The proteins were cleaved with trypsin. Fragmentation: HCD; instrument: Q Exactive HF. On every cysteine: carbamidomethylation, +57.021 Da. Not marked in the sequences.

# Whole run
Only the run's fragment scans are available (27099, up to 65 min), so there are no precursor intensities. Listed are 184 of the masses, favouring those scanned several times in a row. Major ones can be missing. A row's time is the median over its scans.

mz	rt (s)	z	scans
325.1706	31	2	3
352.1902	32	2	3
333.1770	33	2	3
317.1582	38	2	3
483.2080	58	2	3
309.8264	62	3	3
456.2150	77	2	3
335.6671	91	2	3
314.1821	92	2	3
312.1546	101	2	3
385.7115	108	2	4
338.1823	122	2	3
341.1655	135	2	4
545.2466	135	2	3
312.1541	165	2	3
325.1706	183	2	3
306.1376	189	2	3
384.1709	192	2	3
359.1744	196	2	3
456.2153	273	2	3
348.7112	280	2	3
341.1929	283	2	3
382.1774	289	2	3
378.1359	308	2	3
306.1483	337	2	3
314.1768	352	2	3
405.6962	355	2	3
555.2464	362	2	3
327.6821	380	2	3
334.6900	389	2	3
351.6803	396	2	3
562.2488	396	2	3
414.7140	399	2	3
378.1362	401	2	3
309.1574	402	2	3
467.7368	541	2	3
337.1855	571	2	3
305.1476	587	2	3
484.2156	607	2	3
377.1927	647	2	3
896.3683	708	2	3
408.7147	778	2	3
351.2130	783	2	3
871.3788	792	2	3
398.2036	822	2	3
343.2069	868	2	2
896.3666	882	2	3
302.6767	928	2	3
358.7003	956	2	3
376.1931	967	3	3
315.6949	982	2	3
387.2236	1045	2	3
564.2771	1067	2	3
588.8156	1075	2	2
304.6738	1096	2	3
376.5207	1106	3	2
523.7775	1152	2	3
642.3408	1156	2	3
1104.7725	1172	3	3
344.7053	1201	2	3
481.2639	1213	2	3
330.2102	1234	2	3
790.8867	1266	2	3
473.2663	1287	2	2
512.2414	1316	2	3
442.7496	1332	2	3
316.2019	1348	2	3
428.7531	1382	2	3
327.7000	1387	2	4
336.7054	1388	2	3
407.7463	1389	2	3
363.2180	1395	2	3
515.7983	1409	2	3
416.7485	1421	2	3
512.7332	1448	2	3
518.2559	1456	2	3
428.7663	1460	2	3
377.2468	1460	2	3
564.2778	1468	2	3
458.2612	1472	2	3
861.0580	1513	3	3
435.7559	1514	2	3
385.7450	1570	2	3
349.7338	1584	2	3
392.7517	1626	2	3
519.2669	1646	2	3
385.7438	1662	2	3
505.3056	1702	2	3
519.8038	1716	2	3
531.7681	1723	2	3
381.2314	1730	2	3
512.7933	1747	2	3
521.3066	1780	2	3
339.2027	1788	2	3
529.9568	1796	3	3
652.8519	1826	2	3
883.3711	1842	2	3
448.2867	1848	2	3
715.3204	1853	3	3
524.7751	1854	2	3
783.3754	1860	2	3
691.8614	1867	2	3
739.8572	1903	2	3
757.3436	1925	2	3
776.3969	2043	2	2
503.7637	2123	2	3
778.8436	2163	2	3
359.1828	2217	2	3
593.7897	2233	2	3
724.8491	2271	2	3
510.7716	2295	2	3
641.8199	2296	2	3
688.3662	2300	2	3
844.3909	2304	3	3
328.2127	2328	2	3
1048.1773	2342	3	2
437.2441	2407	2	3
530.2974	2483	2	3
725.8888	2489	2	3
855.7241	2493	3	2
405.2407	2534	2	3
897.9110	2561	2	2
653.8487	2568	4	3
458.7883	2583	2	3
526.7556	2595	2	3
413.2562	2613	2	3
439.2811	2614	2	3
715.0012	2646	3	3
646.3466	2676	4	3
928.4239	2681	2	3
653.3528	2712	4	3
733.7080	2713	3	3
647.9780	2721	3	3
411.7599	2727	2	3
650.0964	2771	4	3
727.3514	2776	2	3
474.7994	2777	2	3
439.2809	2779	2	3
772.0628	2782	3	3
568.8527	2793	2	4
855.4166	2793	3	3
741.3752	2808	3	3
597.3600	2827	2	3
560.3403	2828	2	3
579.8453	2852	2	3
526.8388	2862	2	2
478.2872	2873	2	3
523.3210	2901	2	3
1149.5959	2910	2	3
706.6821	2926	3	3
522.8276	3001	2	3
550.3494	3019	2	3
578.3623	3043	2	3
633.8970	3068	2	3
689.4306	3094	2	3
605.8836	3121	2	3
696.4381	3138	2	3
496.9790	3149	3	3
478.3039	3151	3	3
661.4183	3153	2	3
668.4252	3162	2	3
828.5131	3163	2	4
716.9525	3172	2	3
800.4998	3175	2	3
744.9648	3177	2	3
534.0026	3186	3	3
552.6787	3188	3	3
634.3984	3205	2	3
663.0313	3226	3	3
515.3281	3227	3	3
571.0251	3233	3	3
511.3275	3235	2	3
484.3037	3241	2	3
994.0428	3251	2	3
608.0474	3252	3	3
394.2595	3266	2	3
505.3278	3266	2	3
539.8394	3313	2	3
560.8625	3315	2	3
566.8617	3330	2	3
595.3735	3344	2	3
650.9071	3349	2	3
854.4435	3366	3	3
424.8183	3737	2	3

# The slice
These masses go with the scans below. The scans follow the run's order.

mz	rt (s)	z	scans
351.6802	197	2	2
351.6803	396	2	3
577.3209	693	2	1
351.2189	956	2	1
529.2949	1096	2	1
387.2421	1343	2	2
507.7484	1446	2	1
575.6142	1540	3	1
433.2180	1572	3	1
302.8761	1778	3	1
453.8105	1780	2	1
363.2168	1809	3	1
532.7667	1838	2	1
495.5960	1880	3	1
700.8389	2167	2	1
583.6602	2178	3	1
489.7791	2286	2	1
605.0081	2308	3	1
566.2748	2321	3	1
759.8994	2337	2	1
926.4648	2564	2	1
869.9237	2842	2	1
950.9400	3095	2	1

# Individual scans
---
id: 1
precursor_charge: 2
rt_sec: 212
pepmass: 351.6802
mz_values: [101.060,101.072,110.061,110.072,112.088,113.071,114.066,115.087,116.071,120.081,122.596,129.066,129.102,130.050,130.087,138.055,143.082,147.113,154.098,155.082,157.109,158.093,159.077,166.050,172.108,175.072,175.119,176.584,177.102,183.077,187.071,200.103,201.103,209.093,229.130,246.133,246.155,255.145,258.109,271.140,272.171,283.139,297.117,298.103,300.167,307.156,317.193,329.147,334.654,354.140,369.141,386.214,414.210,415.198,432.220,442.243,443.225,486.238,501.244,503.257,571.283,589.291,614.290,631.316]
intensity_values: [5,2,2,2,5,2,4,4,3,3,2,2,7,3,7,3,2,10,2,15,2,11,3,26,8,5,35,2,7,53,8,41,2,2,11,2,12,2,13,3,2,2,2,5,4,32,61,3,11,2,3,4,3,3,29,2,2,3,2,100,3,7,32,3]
Candidate: AQADAAR (confidence 0.99)
Labelled peaks: 101.072: immonium Q, 112.088: immonium R-NH3, 115.087: internal AA-CO, 143.082: internal AA, 157.109: y1-H2O, 158.093: y1-NH3, 159.077: internal AD-CO, 172.108: a2, 175.119: y1, 183.077: b2-NH3, 187.071: internal AD, 200.103: b2, 229.130: y2-NH3, 246.155: y2, 258.109: internal ADA, 271.140: b3, 300.167: y3-NH3, 307.156: y6-H2O 2+, 317.193: y3, 329.147: internal ADAA, 369.141: b4-NH3, 414.210: y4-H2O, 415.198: y4-NH3, 432.220: y4, 503.257: y5, 614.290: y6-NH3, 631.316: y6

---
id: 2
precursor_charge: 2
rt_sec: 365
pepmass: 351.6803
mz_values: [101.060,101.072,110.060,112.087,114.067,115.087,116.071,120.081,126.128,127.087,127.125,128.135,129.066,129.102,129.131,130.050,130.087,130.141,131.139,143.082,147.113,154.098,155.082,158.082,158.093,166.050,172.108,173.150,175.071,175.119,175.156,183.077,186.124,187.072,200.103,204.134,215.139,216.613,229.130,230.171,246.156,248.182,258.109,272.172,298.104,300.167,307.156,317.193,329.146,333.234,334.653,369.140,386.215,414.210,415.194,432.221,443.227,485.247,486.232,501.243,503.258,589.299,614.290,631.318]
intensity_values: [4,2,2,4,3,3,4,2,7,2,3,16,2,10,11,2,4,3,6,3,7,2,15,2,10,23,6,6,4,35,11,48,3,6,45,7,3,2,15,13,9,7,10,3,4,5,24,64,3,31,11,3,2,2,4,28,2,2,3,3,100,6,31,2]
The same precursor as scan 1, but 3 min later. The peaks in common include scan 1's b2, y1, y2, y3, y4, y5 and y6.
Candidate: AQADAAR (confidence 0.99)
Labelled peaks: 101.072: immonium Q, 112.087: immonium R-NH3, 115.087: internal AA-CO, 143.082: internal AA, 158.093: y1-NH3, 172.108: a2, 175.119: y1, 183.077: b2-NH3, 187.072: internal AD, 200.103: b2, 216.613: y4 2+, 229.130: y2-NH3, 246.156: y2, 258.109: internal ADA, 300.167: y3-NH3, 307.156: y6-H2O 2+, 317.193: y3, 329.146: internal ADAA, 369.140: b4-NH3, 414.210: y4-H2O, 415.194: y4-NH3, 432.221: y4, 485.247: y5-H2O, 486.232: y5-NH3, 503.258: y5, 614.290: y6-NH3, 631.318: y6

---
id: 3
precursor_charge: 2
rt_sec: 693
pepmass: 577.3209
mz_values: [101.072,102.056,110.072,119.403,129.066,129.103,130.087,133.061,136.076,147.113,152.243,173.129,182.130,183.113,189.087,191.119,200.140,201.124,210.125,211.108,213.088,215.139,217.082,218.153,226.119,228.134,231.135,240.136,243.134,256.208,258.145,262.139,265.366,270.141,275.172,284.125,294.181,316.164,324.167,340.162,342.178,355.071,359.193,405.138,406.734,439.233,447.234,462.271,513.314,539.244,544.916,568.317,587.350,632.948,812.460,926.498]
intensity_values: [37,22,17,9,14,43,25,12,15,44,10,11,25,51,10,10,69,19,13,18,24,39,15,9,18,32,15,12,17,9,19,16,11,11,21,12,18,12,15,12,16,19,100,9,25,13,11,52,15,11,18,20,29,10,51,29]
Candidate: QVNPQGGVVQK (confidence 0.99)
Labelled peaks: 101.072: a1, 129.103: y1-H2O, 130.087: y1-NH3, 147.113: y1, 200.140: a2, 210.125: b2-H2O, 211.108: b2-NH3, 228.134: b2, 258.145: y2-NH3, 275.172: y2, 294.181: y6 2+, 324.167: b3-H2O, 340.162: internal NPQ, 342.178: b3, 406.734: y8 2+, 439.233: b4, 568.317: prec-H2O 2+, 587.350: y6, 812.460: y8, 926.498: y9

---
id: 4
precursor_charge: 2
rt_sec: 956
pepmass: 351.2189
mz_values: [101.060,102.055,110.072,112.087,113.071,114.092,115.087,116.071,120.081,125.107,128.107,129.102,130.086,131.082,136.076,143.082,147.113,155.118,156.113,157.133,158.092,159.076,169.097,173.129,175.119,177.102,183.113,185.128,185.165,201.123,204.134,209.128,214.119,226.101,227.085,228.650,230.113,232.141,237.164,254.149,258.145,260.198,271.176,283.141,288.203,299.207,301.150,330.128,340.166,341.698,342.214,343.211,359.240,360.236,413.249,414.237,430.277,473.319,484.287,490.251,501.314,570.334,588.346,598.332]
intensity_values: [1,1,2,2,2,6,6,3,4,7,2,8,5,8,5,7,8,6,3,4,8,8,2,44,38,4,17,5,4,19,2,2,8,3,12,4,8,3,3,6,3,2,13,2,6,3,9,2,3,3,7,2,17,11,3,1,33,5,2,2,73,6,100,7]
Candidate: LSAAAIR (confidence 0.99)
Labelled peaks: 112.087: immonium R-NH3, 115.087: internal AA-CO, 131.082: internal SA-CO, 143.082: internal AA, 157.133: internal AI-CO, 158.092: y1-NH3, 159.076: internal SA, 173.129: a2, 175.119: y1, 183.113: b2-H2O, 185.128: internal AI, 201.123: b2, 214.119: internal AAA, 230.113: internal SAA, 254.149: b3-H2O, 271.176: y2-NH3, 288.203: y2, 301.150: internal SAAA, 342.214: prec-H2O 2+, 359.240: y3, 413.249: y4-NH3, 414.237: b5, 430.277: y4, 484.287: y5-NH3, 501.314: y5, 570.334: y6-H2O, 588.346: y6

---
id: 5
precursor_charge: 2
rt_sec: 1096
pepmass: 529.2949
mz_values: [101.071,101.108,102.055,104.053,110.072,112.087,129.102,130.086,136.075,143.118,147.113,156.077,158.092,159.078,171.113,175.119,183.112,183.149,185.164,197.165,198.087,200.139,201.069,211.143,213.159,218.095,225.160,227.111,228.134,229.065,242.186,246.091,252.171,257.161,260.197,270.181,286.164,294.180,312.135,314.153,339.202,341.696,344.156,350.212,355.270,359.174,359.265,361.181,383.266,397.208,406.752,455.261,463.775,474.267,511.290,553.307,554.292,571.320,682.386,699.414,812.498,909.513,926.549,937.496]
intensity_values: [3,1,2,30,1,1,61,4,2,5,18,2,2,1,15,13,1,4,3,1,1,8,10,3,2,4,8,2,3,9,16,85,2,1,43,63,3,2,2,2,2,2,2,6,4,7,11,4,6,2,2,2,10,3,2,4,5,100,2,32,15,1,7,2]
Candidate: MNIKPIGER (confidence 0.99)
Labelled peaks: 101.108: immonium K, 102.055: immonium E, 104.053: immonium M, 112.087: immonium R-NH3, 143.118: internal IG-CO, 158.092: y1-NH3, 171.113: internal IG, 175.119: y1, 183.149: internal PI-CO, 200.139: internal NI-CO, 211.143: internal PI, 218.095: a2, 228.134: internal NI, 229.065: b2-NH3, 242.186: internal IK, 246.091: b2, 286.164: y5 2+, 341.696: y6-NH3 2+, 344.156: y3-NH3, 350.212: y6 2+, 359.174: b3, 361.181: y3, 397.208: internal PIGE, 406.752: y7 2+, 455.261: y8-NH3 2+, 463.775: y8 2+, 474.267: y4, 553.307: y5-H2O, 554.292: y5-NH3, 571.320: y5, 682.386: y6-NH3, 699.414: y6, 812.498: y7, 909.513: y8-NH3, 926.549: y8

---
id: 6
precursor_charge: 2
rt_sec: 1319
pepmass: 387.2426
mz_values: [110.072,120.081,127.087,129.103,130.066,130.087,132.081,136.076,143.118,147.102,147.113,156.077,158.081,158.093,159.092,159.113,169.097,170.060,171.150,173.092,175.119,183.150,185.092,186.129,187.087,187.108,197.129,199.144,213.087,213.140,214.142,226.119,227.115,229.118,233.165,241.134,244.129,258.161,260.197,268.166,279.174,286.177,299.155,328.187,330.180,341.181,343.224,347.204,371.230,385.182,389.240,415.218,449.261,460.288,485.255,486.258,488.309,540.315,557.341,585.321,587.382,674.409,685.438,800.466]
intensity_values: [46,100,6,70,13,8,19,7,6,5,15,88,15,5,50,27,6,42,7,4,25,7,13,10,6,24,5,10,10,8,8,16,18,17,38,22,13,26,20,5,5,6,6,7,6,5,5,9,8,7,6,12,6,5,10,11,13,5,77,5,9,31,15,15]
Candidate: VSVVEIK (confidence 0.98)
Labelled peaks: 129.103: y1-H2O, 130.087: y1-NH3, 147.113: y1, 159.113: a2, 169.097: b2-H2O, 187.108: b2, 260.197: y2, 268.166: b3-H2O, 286.177: b3, 371.230: y3-H2O, 389.240: y3, 488.309: y4, 587.382: y5, 674.409: y6

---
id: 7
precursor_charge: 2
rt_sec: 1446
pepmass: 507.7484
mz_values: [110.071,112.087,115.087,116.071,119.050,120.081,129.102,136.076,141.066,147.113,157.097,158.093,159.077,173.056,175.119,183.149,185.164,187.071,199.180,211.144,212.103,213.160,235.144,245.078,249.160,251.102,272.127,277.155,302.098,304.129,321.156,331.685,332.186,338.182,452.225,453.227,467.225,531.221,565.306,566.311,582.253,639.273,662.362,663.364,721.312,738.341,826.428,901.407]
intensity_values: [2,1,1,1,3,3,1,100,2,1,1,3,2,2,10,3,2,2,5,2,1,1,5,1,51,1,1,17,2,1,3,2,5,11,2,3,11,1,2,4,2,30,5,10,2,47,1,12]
Candidate: LYVGDEYR (confidence 0.99)
Labelled peaks: 112.087: immonium R-NH3, 129.102: internal VG-CO, 136.076: immonium Y, 157.097: internal VG, 158.093: y1-NH3, 173.056: internal GD, 175.119: y1, 245.078: internal DE, 249.160: a2, 277.155: b2, 302.098: internal GDE, 321.156: y2-NH3, 338.182: y2, 467.225: y3, 582.253: y4, 639.273: y5, 721.312: y6-NH3, 738.341: y6, 901.407: y7

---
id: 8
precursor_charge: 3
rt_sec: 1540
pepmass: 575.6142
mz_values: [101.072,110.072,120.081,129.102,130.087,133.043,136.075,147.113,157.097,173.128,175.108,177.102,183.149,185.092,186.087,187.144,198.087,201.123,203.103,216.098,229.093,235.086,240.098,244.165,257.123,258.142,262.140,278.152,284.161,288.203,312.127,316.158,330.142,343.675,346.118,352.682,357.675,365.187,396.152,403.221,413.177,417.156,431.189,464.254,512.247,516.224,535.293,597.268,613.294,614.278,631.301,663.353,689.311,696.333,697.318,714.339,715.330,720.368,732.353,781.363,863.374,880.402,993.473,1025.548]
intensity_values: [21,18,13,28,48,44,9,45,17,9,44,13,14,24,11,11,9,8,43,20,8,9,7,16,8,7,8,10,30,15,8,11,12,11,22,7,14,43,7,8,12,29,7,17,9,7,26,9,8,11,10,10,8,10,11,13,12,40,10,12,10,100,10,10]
Candidate: TTVTNNTICGQAVSMK (confidence 0.99)
Labelled peaks: 101.072: immonium Q, 129.102: y1-H2O, 130.087: y1-NH3, 133.043: immonium C(cam), 147.113: y1, 173.128: internal TV-CO, 175.108: a2, 185.092: b2-H2O, 186.087: internal GQ, 198.087: internal TN-H2O, 201.123: internal TV, 203.103: b2, 216.098: internal TN, 229.093: internal NN, 257.123: internal GQA, 278.152: y2, 284.161: b3-H2O, 330.142: internal TNN, 346.118: internal CGQ, 365.187: y3, 403.221: b4, 417.156: internal CGQA, 431.189: internal TNNT, 464.254: y4, 535.293: y5, 613.294: b6-H2O, 614.278: b6-NH3, 631.301: b6, 663.353: y6, 714.339: b7-H2O, 715.330: b7-NH3, 720.368: y7, 732.353: b7, 863.374: y8-NH3, 880.402: y8, 993.473: y9

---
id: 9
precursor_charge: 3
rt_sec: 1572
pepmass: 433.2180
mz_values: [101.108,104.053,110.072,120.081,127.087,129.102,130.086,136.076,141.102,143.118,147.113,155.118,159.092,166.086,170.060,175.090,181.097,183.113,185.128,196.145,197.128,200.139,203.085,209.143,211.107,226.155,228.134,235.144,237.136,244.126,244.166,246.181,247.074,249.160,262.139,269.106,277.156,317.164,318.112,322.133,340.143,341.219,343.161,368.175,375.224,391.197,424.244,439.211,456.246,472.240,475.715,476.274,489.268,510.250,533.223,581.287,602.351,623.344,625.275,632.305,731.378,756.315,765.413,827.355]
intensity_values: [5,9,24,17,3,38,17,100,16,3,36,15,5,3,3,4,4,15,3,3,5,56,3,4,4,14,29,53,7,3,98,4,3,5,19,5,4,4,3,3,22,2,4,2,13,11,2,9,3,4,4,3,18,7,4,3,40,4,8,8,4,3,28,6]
Candidate: NIAMHVAAMDPK (confidence 0.90)
Labelled peaks: 101.108: immonium K, 104.053: immonium M, 110.072: immonium H, 129.102: y1-H2O, 130.086: y1-NH3, 147.113: y1, 200.139: a2, 211.107: b2-NH3, 226.155: y2-H2O, 228.134: b2, 244.166: y2, 318.112: internal AMD, 340.143: internal AMH, 368.175: internal MHV, 439.211: internal AMHV, 632.305: y6, 731.378: y7

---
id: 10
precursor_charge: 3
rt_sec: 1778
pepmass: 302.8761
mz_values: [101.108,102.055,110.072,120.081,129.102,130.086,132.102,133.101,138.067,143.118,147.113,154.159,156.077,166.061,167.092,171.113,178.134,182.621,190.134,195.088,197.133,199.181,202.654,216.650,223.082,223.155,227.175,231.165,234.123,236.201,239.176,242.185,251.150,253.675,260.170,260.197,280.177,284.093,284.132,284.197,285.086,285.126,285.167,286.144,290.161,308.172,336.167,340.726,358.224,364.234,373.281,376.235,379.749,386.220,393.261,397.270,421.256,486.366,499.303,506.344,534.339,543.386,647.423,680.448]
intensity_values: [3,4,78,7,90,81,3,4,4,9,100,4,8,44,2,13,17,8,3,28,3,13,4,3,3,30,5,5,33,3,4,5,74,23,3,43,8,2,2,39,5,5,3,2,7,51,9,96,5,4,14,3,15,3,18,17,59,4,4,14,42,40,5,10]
Candidate: ILHGILLK (confidence 0.99)
Labelled peaks: 101.108: immonium K, 110.072: immonium H, 129.102: y1-H2O, 130.086: y1-NH3, 143.118: internal GI-CO, 147.113: y1, 167.092: internal HG-CO, 171.113: internal GI, 182.621: b3 2+, 195.088: internal HG, 199.181: a2, 223.155: internal LH-CO, 227.175: b2, 242.185: y2-H2O, 251.150: internal LH, 260.197: y2, 284.197: internal GIL, 308.172: internal LHG, 340.726: y6 2+, 364.234: b3, 373.281: y3, 393.261: a4, 397.270: y7 2+, 421.256: b4, 486.366: y4, 506.344: a5, 534.339: b5, 543.386: y5, 647.423: b6, 680.448: y6

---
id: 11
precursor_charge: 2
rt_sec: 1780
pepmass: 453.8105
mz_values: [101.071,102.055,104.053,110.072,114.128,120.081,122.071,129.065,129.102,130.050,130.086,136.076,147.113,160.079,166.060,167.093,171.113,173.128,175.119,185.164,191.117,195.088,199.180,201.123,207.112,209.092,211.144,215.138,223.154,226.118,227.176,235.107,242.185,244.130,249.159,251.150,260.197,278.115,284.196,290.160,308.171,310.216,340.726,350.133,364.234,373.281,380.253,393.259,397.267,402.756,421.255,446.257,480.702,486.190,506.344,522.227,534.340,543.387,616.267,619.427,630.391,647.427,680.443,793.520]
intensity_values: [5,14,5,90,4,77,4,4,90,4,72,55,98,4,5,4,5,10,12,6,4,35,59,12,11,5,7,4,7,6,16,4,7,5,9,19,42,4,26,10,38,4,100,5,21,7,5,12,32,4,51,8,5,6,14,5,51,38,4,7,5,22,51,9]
The same neutral mass as scan 10, in a different charge state and at about the same time. The peaks in common include scan 10's b6, y1, y2, y3, y5, y6, y6 2+ and y7 2+.
Candidate: ILHGILLK (confidence 0.99)
Labelled peaks: 110.072: immonium H, 129.102: y1-H2O, 130.086: y1-NH3, 147.113: y1, 167.093: internal HG-CO, 171.113: internal GI, 195.088: internal HG, 199.180: a2, 223.154: internal LH-CO, 227.176: b2, 242.185: y2-H2O, 251.150: internal LH, 260.197: y2, 284.196: internal GIL, 308.171: internal LHG, 340.726: y6 2+, 364.234: b3, 373.281: y3, 393.259: a4, 397.267: y7 2+, 421.255: b4, 506.344: a5, 534.340: b5, 543.387: y5, 619.427: a6, 647.427: b6, 680.443: y6

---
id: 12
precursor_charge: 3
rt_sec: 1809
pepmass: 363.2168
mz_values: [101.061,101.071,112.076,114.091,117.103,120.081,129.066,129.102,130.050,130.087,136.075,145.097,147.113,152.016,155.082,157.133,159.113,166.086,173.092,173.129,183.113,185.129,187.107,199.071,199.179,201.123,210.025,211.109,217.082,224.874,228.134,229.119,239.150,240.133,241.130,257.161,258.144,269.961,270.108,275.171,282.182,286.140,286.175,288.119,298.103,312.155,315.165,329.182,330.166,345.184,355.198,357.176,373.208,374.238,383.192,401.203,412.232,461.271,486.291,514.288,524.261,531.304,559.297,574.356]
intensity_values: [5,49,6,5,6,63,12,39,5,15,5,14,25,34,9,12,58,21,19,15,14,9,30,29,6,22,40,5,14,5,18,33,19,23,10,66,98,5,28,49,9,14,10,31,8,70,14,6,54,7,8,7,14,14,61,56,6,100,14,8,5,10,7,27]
Candidate: LDTAIISVQK (confidence 0.99)
Labelled peaks: 101.071: immonium Q, 129.102: y1-H2O, 130.087: y1-NH3, 145.097: internal TA-CO, 147.113: y1, 155.082: internal TA-H2O, 157.133: internal AI-CO, 159.113: internal SV-CO, 173.092: internal TA, 185.129: internal AI, 187.107: internal SV, 199.071: internal DT-H2O, 201.123: a2, 211.109: b2-H2O, 217.082: internal DT, 228.134: internal VQ, 229.119: b2, 257.161: y2-H2O, 258.144: y2-NH3, 270.108: internal DTA-H2O, 275.171: y2, 286.175: internal TAI, 288.119: internal DTA, 312.155: b3-H2O, 315.165: internal SVQ, 330.166: b3, 373.208: a4, 374.238: y3, 383.192: b4-H2O, 401.203: b4, 461.271: y4, 486.291: a5, 514.288: b5, 574.356: y5

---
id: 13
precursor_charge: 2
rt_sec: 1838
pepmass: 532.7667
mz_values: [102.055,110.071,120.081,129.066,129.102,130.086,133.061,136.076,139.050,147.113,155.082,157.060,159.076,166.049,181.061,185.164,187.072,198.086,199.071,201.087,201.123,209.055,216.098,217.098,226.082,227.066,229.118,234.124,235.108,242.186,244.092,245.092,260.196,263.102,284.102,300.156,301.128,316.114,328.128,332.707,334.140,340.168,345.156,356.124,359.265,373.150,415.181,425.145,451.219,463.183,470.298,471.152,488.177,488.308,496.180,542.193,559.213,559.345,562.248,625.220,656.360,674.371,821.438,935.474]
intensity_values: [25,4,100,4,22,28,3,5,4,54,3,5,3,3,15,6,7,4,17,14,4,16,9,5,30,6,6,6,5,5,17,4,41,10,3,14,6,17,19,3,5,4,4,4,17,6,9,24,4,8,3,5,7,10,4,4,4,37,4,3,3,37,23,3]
Candidate: ENFDAEVLK (confidence 0.99)
Labelled peaks: 102.055: a1, 120.081: immonium F, 129.102: y1-H2O, 130.086: y1-NH3, 147.113: y1, 159.076: internal DA-CO, 187.072: internal DA, 201.087: internal AE, 201.123: internal EV-CO, 216.098: a2, 226.082: b2-H2O, 227.066: b2-NH3, 229.118: internal EV, 235.108: internal FD-CO, 242.186: y2-H2O, 244.092: b2, 260.196: y2, 263.102: internal FD, 300.156: internal AEV, 316.114: internal DAE, 334.140: internal FDA, 359.265: y3, 373.150: b3-H2O, 415.181: internal DAEV, 463.183: internal FDAE, 470.298: y4-H2O, 488.177: b4-H2O, 488.308: y4, 559.213: b5-H2O, 559.345: y5, 656.360: y6-H2O, 674.371: y6, 821.438: y7, 935.474: y8

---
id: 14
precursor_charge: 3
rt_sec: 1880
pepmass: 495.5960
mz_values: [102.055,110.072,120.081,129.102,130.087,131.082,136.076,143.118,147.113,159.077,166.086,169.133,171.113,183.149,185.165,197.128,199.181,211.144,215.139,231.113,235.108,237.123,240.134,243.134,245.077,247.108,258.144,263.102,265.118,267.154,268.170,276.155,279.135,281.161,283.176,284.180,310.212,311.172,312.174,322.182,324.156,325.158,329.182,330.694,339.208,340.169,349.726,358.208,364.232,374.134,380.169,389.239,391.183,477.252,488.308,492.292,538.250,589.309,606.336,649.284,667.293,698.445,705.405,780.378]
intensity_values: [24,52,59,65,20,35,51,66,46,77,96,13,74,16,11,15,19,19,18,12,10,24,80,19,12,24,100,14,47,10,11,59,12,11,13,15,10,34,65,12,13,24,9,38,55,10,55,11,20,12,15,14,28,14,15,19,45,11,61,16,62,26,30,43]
Candidate: LIHQNVLEFDEK (confidence 0.99)
Labelled peaks: 102.055: immonium E, 110.072: immonium H, 120.081: immonium F, 129.102: y1-H2O, 130.087: y1-NH3, 147.113: y1, 199.181: a2, 258.144: y2-H2O, 276.155: y2, 364.232: b3, 380.169: internal HQN, 391.183: y3, 492.292: b4, 538.250: y4, 589.309: b5-NH3, 606.336: b5, 649.284: y5-H2O, 667.293: y5, 705.405: b6, 780.378: y6

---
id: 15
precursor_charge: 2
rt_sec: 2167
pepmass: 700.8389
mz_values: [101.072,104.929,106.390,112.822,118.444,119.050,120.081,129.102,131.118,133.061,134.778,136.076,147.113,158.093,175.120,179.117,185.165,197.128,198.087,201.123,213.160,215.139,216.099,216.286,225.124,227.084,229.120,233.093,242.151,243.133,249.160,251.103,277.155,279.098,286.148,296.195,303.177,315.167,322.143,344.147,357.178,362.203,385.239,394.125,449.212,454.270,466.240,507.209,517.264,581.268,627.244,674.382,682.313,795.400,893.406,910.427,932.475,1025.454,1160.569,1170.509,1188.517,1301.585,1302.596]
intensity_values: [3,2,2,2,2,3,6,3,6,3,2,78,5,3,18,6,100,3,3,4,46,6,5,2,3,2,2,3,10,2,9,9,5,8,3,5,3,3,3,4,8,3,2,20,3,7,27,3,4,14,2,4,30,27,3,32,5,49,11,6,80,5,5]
Candidate: VLYDDLTDYQR (confidence 0.99)
Labelled peaks: 101.072: immonium Q, 136.076: immonium Y, 158.093: y1-NH3, 175.120: y1, 185.165: a2, 197.128: internal LT-H2O, 201.123: internal DL-CO, 213.160: b2, 215.139: internal LT, 229.120: internal DL, 249.160: internal LY-CO, 251.103: internal YD-CO, 277.155: internal LY, 279.098: internal YD, 286.148: y2-NH3, 303.177: y2, 344.147: internal DDL, 394.125: internal YDD, 449.212: y3-NH3, 466.240: y3, 507.209: internal LYDD, 581.268: y4, 682.313: y5, 795.400: y6, 893.406: y7-NH3, 910.427: y7, 1025.454: y8, 1170.509: y9-H2O, 1188.517: y9
Further peaks fit a co-eluting peptide: LQDLEEALQQSK, 2+, precursor 701.36. Ions: 147.113: y1, 242.151: b2, 357.178: b3, 362.203: y3, 674.382: y6, 932.475: y8

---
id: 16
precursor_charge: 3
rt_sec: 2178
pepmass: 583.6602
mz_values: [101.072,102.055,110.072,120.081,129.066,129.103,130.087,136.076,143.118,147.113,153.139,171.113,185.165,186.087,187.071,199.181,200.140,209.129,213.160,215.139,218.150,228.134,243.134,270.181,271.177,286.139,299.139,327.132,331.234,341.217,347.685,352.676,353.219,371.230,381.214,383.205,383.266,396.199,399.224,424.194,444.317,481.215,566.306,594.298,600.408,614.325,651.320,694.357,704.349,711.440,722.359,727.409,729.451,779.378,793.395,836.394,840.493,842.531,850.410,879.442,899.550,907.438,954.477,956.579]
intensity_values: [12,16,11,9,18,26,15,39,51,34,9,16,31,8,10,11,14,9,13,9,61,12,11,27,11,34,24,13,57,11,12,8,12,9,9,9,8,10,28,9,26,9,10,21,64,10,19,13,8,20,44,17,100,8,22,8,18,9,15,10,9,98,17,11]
Candidate: GATGHGLGAAGGIEGVIIAK (confidence 0.99)
Labelled peaks: 101.072: a2, 102.055: immonium E, 110.072: immonium H, 129.066: b2, 129.103: y1-H2O, 130.087: y1-NH3, 143.118: internal GL-CO, 147.113: y1, 171.113: internal GL, 185.165: internal VI-CO, 186.087: internal AGG, 187.071: internal EG, 200.140: y2-H2O, 213.160: internal VI, 215.139: internal IE-CO, 218.150: y2, 228.134: internal GLG, 243.134: internal IE, 270.181: internal GVI, 286.139: internal EGV, 331.234: y3, 352.676: b9-H2O 2+, 383.266: internal GVII, 396.199: a5, 399.224: internal IEGV, 424.194: b5, 444.317: y4, 481.215: b6, 566.306: a7, 594.298: b7, 600.408: y6, 651.320: b8, 704.349: b9-H2O, 711.440: y7-H2O, 722.359: b9, 729.451: y7, 793.395: b10, 842.531: y8, 850.410: b11, 879.442: a12, 899.550: y9, 907.438: b12, 956.579: y10

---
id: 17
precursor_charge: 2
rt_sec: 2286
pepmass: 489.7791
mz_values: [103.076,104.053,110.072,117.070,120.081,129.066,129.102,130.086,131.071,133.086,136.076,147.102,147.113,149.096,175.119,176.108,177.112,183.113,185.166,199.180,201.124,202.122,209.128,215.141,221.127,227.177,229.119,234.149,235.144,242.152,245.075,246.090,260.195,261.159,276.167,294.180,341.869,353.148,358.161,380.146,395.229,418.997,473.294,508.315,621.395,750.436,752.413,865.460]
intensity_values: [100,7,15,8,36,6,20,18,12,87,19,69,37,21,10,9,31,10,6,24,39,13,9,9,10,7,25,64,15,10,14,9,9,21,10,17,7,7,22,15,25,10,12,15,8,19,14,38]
Candidate: IDEIITFK (confidence 0.99)
Labelled peaks: 120.081: immonium F, 129.102: y1-H2O, 130.086: y1-NH3, 147.113: y1, 201.124: a2, 229.119: b2, 294.180: y2, 358.161: b3, 395.229: y3, 508.315: y4, 621.395: y5, 750.436: y6, 865.460: y7

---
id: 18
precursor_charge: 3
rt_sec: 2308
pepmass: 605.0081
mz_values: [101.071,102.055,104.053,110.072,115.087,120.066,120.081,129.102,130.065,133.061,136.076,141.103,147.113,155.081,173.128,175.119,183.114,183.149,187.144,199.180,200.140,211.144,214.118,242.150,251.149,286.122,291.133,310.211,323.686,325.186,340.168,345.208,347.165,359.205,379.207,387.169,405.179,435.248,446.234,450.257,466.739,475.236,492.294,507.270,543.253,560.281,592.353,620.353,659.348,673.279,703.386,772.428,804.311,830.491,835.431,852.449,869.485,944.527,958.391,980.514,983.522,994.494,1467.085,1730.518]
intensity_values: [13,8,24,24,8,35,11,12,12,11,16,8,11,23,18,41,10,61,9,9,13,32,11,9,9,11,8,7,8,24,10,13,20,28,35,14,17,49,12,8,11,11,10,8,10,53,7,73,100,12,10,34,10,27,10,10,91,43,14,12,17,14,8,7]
Candidate: LQHIGAPLNPIVNVGDR (confidence 0.99)
Labelled peaks: 101.071: immonium Q, 110.072: immonium H, 175.119: y1, 183.149: internal PL-CO, 211.144: internal PL, 214.118: internal VN, 242.150: b2, 251.149: internal HI, 310.211: internal PIV, 325.186: internal PLN, 347.165: y3, 359.205: b7 2+, 379.207: b3, 435.248: y8 2+, 446.234: y4, 492.294: b4, 543.253: y5-NH3, 560.281: y5, 592.353: a6, 620.353: b6, 659.348: y6, 772.428: y7, 830.491: b8, 852.449: y8-NH3, 869.485: y8, 944.527: b9, 983.522: y9

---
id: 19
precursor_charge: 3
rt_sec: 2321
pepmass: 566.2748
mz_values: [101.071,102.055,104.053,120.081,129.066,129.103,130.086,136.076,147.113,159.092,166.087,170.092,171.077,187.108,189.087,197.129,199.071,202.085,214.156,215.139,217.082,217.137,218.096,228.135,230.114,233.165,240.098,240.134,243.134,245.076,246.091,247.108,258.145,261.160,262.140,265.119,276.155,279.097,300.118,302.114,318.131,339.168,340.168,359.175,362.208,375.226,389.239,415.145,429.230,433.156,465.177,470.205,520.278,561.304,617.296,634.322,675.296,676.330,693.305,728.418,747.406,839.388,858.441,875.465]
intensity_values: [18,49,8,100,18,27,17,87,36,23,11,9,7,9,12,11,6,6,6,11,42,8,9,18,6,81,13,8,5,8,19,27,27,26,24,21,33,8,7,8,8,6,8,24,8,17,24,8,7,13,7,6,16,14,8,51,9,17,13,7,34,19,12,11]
Candidate: FITDTDEQINMIEK (confidence 0.99)
Labelled peaks: 101.071: immonium Q, 102.055: immonium E, 104.053: immonium M, 120.081: immonium F, 129.103: y1-H2O, 130.086: y1-NH3, 147.113: y1, 189.087: internal TD-CO, 197.129: internal IT-H2O, 199.071: internal TD-H2O, 215.139: internal IT, 217.082: internal TD, 218.096: internal NM-CO, 228.135: internal IN, 233.165: a2, 243.134: internal IE, 245.076: internal DE, 246.091: internal NM, 258.145: y2-H2O, 261.160: b2, 276.155: y2, 300.118: internal TDT-H2O, 318.131: internal TDT, 359.175: internal INM, 362.208: b3, 389.239: y3, 429.230: y7-H2O 2+, 433.156: internal TDTD, 520.278: y4, 617.296: y5-NH3, 634.322: y5, 675.296: b6-H2O, 693.305: b6, 747.406: y6, 858.441: y7-NH3, 875.465: y7

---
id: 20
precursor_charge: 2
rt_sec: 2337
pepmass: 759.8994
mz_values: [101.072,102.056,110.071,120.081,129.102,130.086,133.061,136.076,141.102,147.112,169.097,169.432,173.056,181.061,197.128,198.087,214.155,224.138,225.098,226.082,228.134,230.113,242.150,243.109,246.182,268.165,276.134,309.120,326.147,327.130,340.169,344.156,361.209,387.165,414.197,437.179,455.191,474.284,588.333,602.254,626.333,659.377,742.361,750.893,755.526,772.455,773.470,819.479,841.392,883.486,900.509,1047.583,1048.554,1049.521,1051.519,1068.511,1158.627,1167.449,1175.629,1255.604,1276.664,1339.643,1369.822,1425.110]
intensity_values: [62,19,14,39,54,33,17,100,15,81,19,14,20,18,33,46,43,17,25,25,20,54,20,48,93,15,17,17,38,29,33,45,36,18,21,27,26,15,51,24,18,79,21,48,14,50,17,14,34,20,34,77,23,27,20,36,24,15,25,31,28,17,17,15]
Candidate: QNTQFQIANLDVK (confidence 0.99)
Labelled peaks: 101.072: a1, 120.081: immonium F, 129.102: y1-H2O, 130.086: y1-NH3, 147.112: y1, 214.155: internal QI-CO, 225.098: b2-H2O, 226.082: b2-NH3, 228.134: internal NL, 230.113: internal TQ, 242.150: internal QI, 243.109: b2, 246.182: y2, 276.134: internal QF, 326.147: b3-H2O, 327.130: b3-NH3, 344.156: b3, 361.209: y3, 414.197: internal ANLD, 455.191: b4-NH3, 474.284: y4, 588.333: y5, 602.254: b5-NH3, 659.377: y6, 750.893: prec-H2O 2+, 772.455: y7, 883.486: y8-NH3, 900.509: y8, 1047.583: y9, 1158.627: y10-NH3, 1175.629: y10, 1255.604: b11-H2O, 1276.664: y11

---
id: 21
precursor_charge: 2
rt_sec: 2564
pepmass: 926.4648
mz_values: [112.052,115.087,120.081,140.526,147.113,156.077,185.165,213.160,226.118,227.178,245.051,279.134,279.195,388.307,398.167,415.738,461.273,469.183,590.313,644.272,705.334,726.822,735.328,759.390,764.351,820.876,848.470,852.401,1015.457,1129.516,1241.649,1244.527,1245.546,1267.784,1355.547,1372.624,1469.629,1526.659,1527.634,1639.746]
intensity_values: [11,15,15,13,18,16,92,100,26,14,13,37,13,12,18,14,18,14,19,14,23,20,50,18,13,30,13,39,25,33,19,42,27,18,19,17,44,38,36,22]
Candidate: IVLGPQDNYFDENSIK (confidence 0.90)
Labelled peaks: 120.081: immonium F, 147.113: y1, 185.165: a2, 213.160: b2, 226.118: internal PQ, 398.167: internal GPQD, 461.273: y4, 590.313: y5, 705.334: y6, 726.822: y12-NH3 2+, 735.328: y12 2+, 852.401: y7, 1015.457: y8, 1129.516: y9, 1244.527: y10, 1355.547: y11-NH3, 1372.624: y11, 1469.629: y12, 1526.659: y13, 1639.746: y14

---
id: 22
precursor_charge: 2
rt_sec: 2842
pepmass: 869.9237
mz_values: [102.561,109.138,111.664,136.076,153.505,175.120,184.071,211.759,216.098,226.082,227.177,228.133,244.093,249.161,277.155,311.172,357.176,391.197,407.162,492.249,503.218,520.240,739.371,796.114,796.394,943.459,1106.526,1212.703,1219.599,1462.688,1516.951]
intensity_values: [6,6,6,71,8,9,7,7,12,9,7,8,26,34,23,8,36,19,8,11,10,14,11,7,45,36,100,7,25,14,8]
Candidate: YLNEIYFGSGSYGIR (confidence 0.99)
Labelled peaks: 136.076: immonium Y, 175.120: y1, 216.098: internal NE-CO, 226.082: internal NE-H2O, 228.133: internal LN, 244.093: internal NE, 249.161: a2, 277.155: b2, 357.176: internal LNE, 391.197: b3, 492.249: a4, 503.218: b4-NH3, 520.240: b4, 739.371: y7, 796.394: b6, 943.459: b7, 1106.526: y10, 1219.599: y11, 1462.688: y13

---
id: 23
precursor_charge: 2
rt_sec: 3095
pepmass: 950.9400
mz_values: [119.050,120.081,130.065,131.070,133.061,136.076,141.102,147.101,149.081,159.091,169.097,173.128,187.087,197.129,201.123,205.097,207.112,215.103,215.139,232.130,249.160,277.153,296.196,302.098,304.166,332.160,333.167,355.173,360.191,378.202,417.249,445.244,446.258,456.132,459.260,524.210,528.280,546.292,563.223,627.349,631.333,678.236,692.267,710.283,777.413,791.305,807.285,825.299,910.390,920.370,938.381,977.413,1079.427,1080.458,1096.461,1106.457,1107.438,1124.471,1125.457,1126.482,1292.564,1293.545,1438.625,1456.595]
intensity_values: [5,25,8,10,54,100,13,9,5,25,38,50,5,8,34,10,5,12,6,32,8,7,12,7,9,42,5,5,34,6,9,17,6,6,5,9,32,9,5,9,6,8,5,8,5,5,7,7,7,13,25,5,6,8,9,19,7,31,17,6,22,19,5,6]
Candidate: FGFGDGEDIWPAYLTVN (confidence 0.99)
Labelled peaks: 120.081: immonium F, 133.061: y1, 136.076: immonium Y, 141.102: internal PA-CO, 159.091: immonium W, 169.097: internal PA, 173.128: internal TV-CO, 187.087: b2-H2O, 197.129: internal LT-H2O, 201.123: internal TV, 205.097: b2, 215.103: y2-NH3, 215.139: internal LT, 232.130: y2, 249.160: internal YL-CO, 277.153: internal YL, 302.098: internal DGE, 332.160: internal PAY, 355.173: internal WPA, 360.191: internal YLT-H2O, 378.202: internal YLT, 445.244: internal PAYL, 446.258: y4, 524.210: b5, 546.292: internal PAYLT, 563.223: b6-H2O, 692.267: b7-H2O, 710.283: b7, 777.413: y7, 807.285: b8-H2O, 825.299: b8, 910.390: a9, 920.370: b9-H2O, 938.381: b9, 1106.457: b10-H2O, 1124.471: b10, 1292.564: b12

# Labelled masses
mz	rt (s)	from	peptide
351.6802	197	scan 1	AQADAAR
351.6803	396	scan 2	AQADAAR
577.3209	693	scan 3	QVNPQGGVVQK
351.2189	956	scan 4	LSAAAIR
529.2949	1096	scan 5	MNIKPIGER
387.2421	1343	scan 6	VSVVEIK
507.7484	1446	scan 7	LYVGDEYR
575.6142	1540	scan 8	TTVTNNTICGQAVSMK
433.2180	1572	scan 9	NIAMHVAAMDPK
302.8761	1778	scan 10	ILHGILLK
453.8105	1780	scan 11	ILHGILLK
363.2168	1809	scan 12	LDTAIISVQK
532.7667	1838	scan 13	ENFDAEVLK
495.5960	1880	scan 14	LIHQNVLEFDEK
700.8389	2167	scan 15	VLYDDLTDYQR
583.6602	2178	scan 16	GATGHGLGAAGGIEGVIIAK
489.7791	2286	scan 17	IDEIITFK
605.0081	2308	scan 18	LQHIGAPLNPIVNVGDR
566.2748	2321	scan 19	FITDTDEQINMIEK
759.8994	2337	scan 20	QNTQFQIANLDVK
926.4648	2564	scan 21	IVLGPQDNYFDENSIK
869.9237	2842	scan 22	YLNEIYFGSGSYGIR
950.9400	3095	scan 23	FGFGDGEDIWPAYLTVN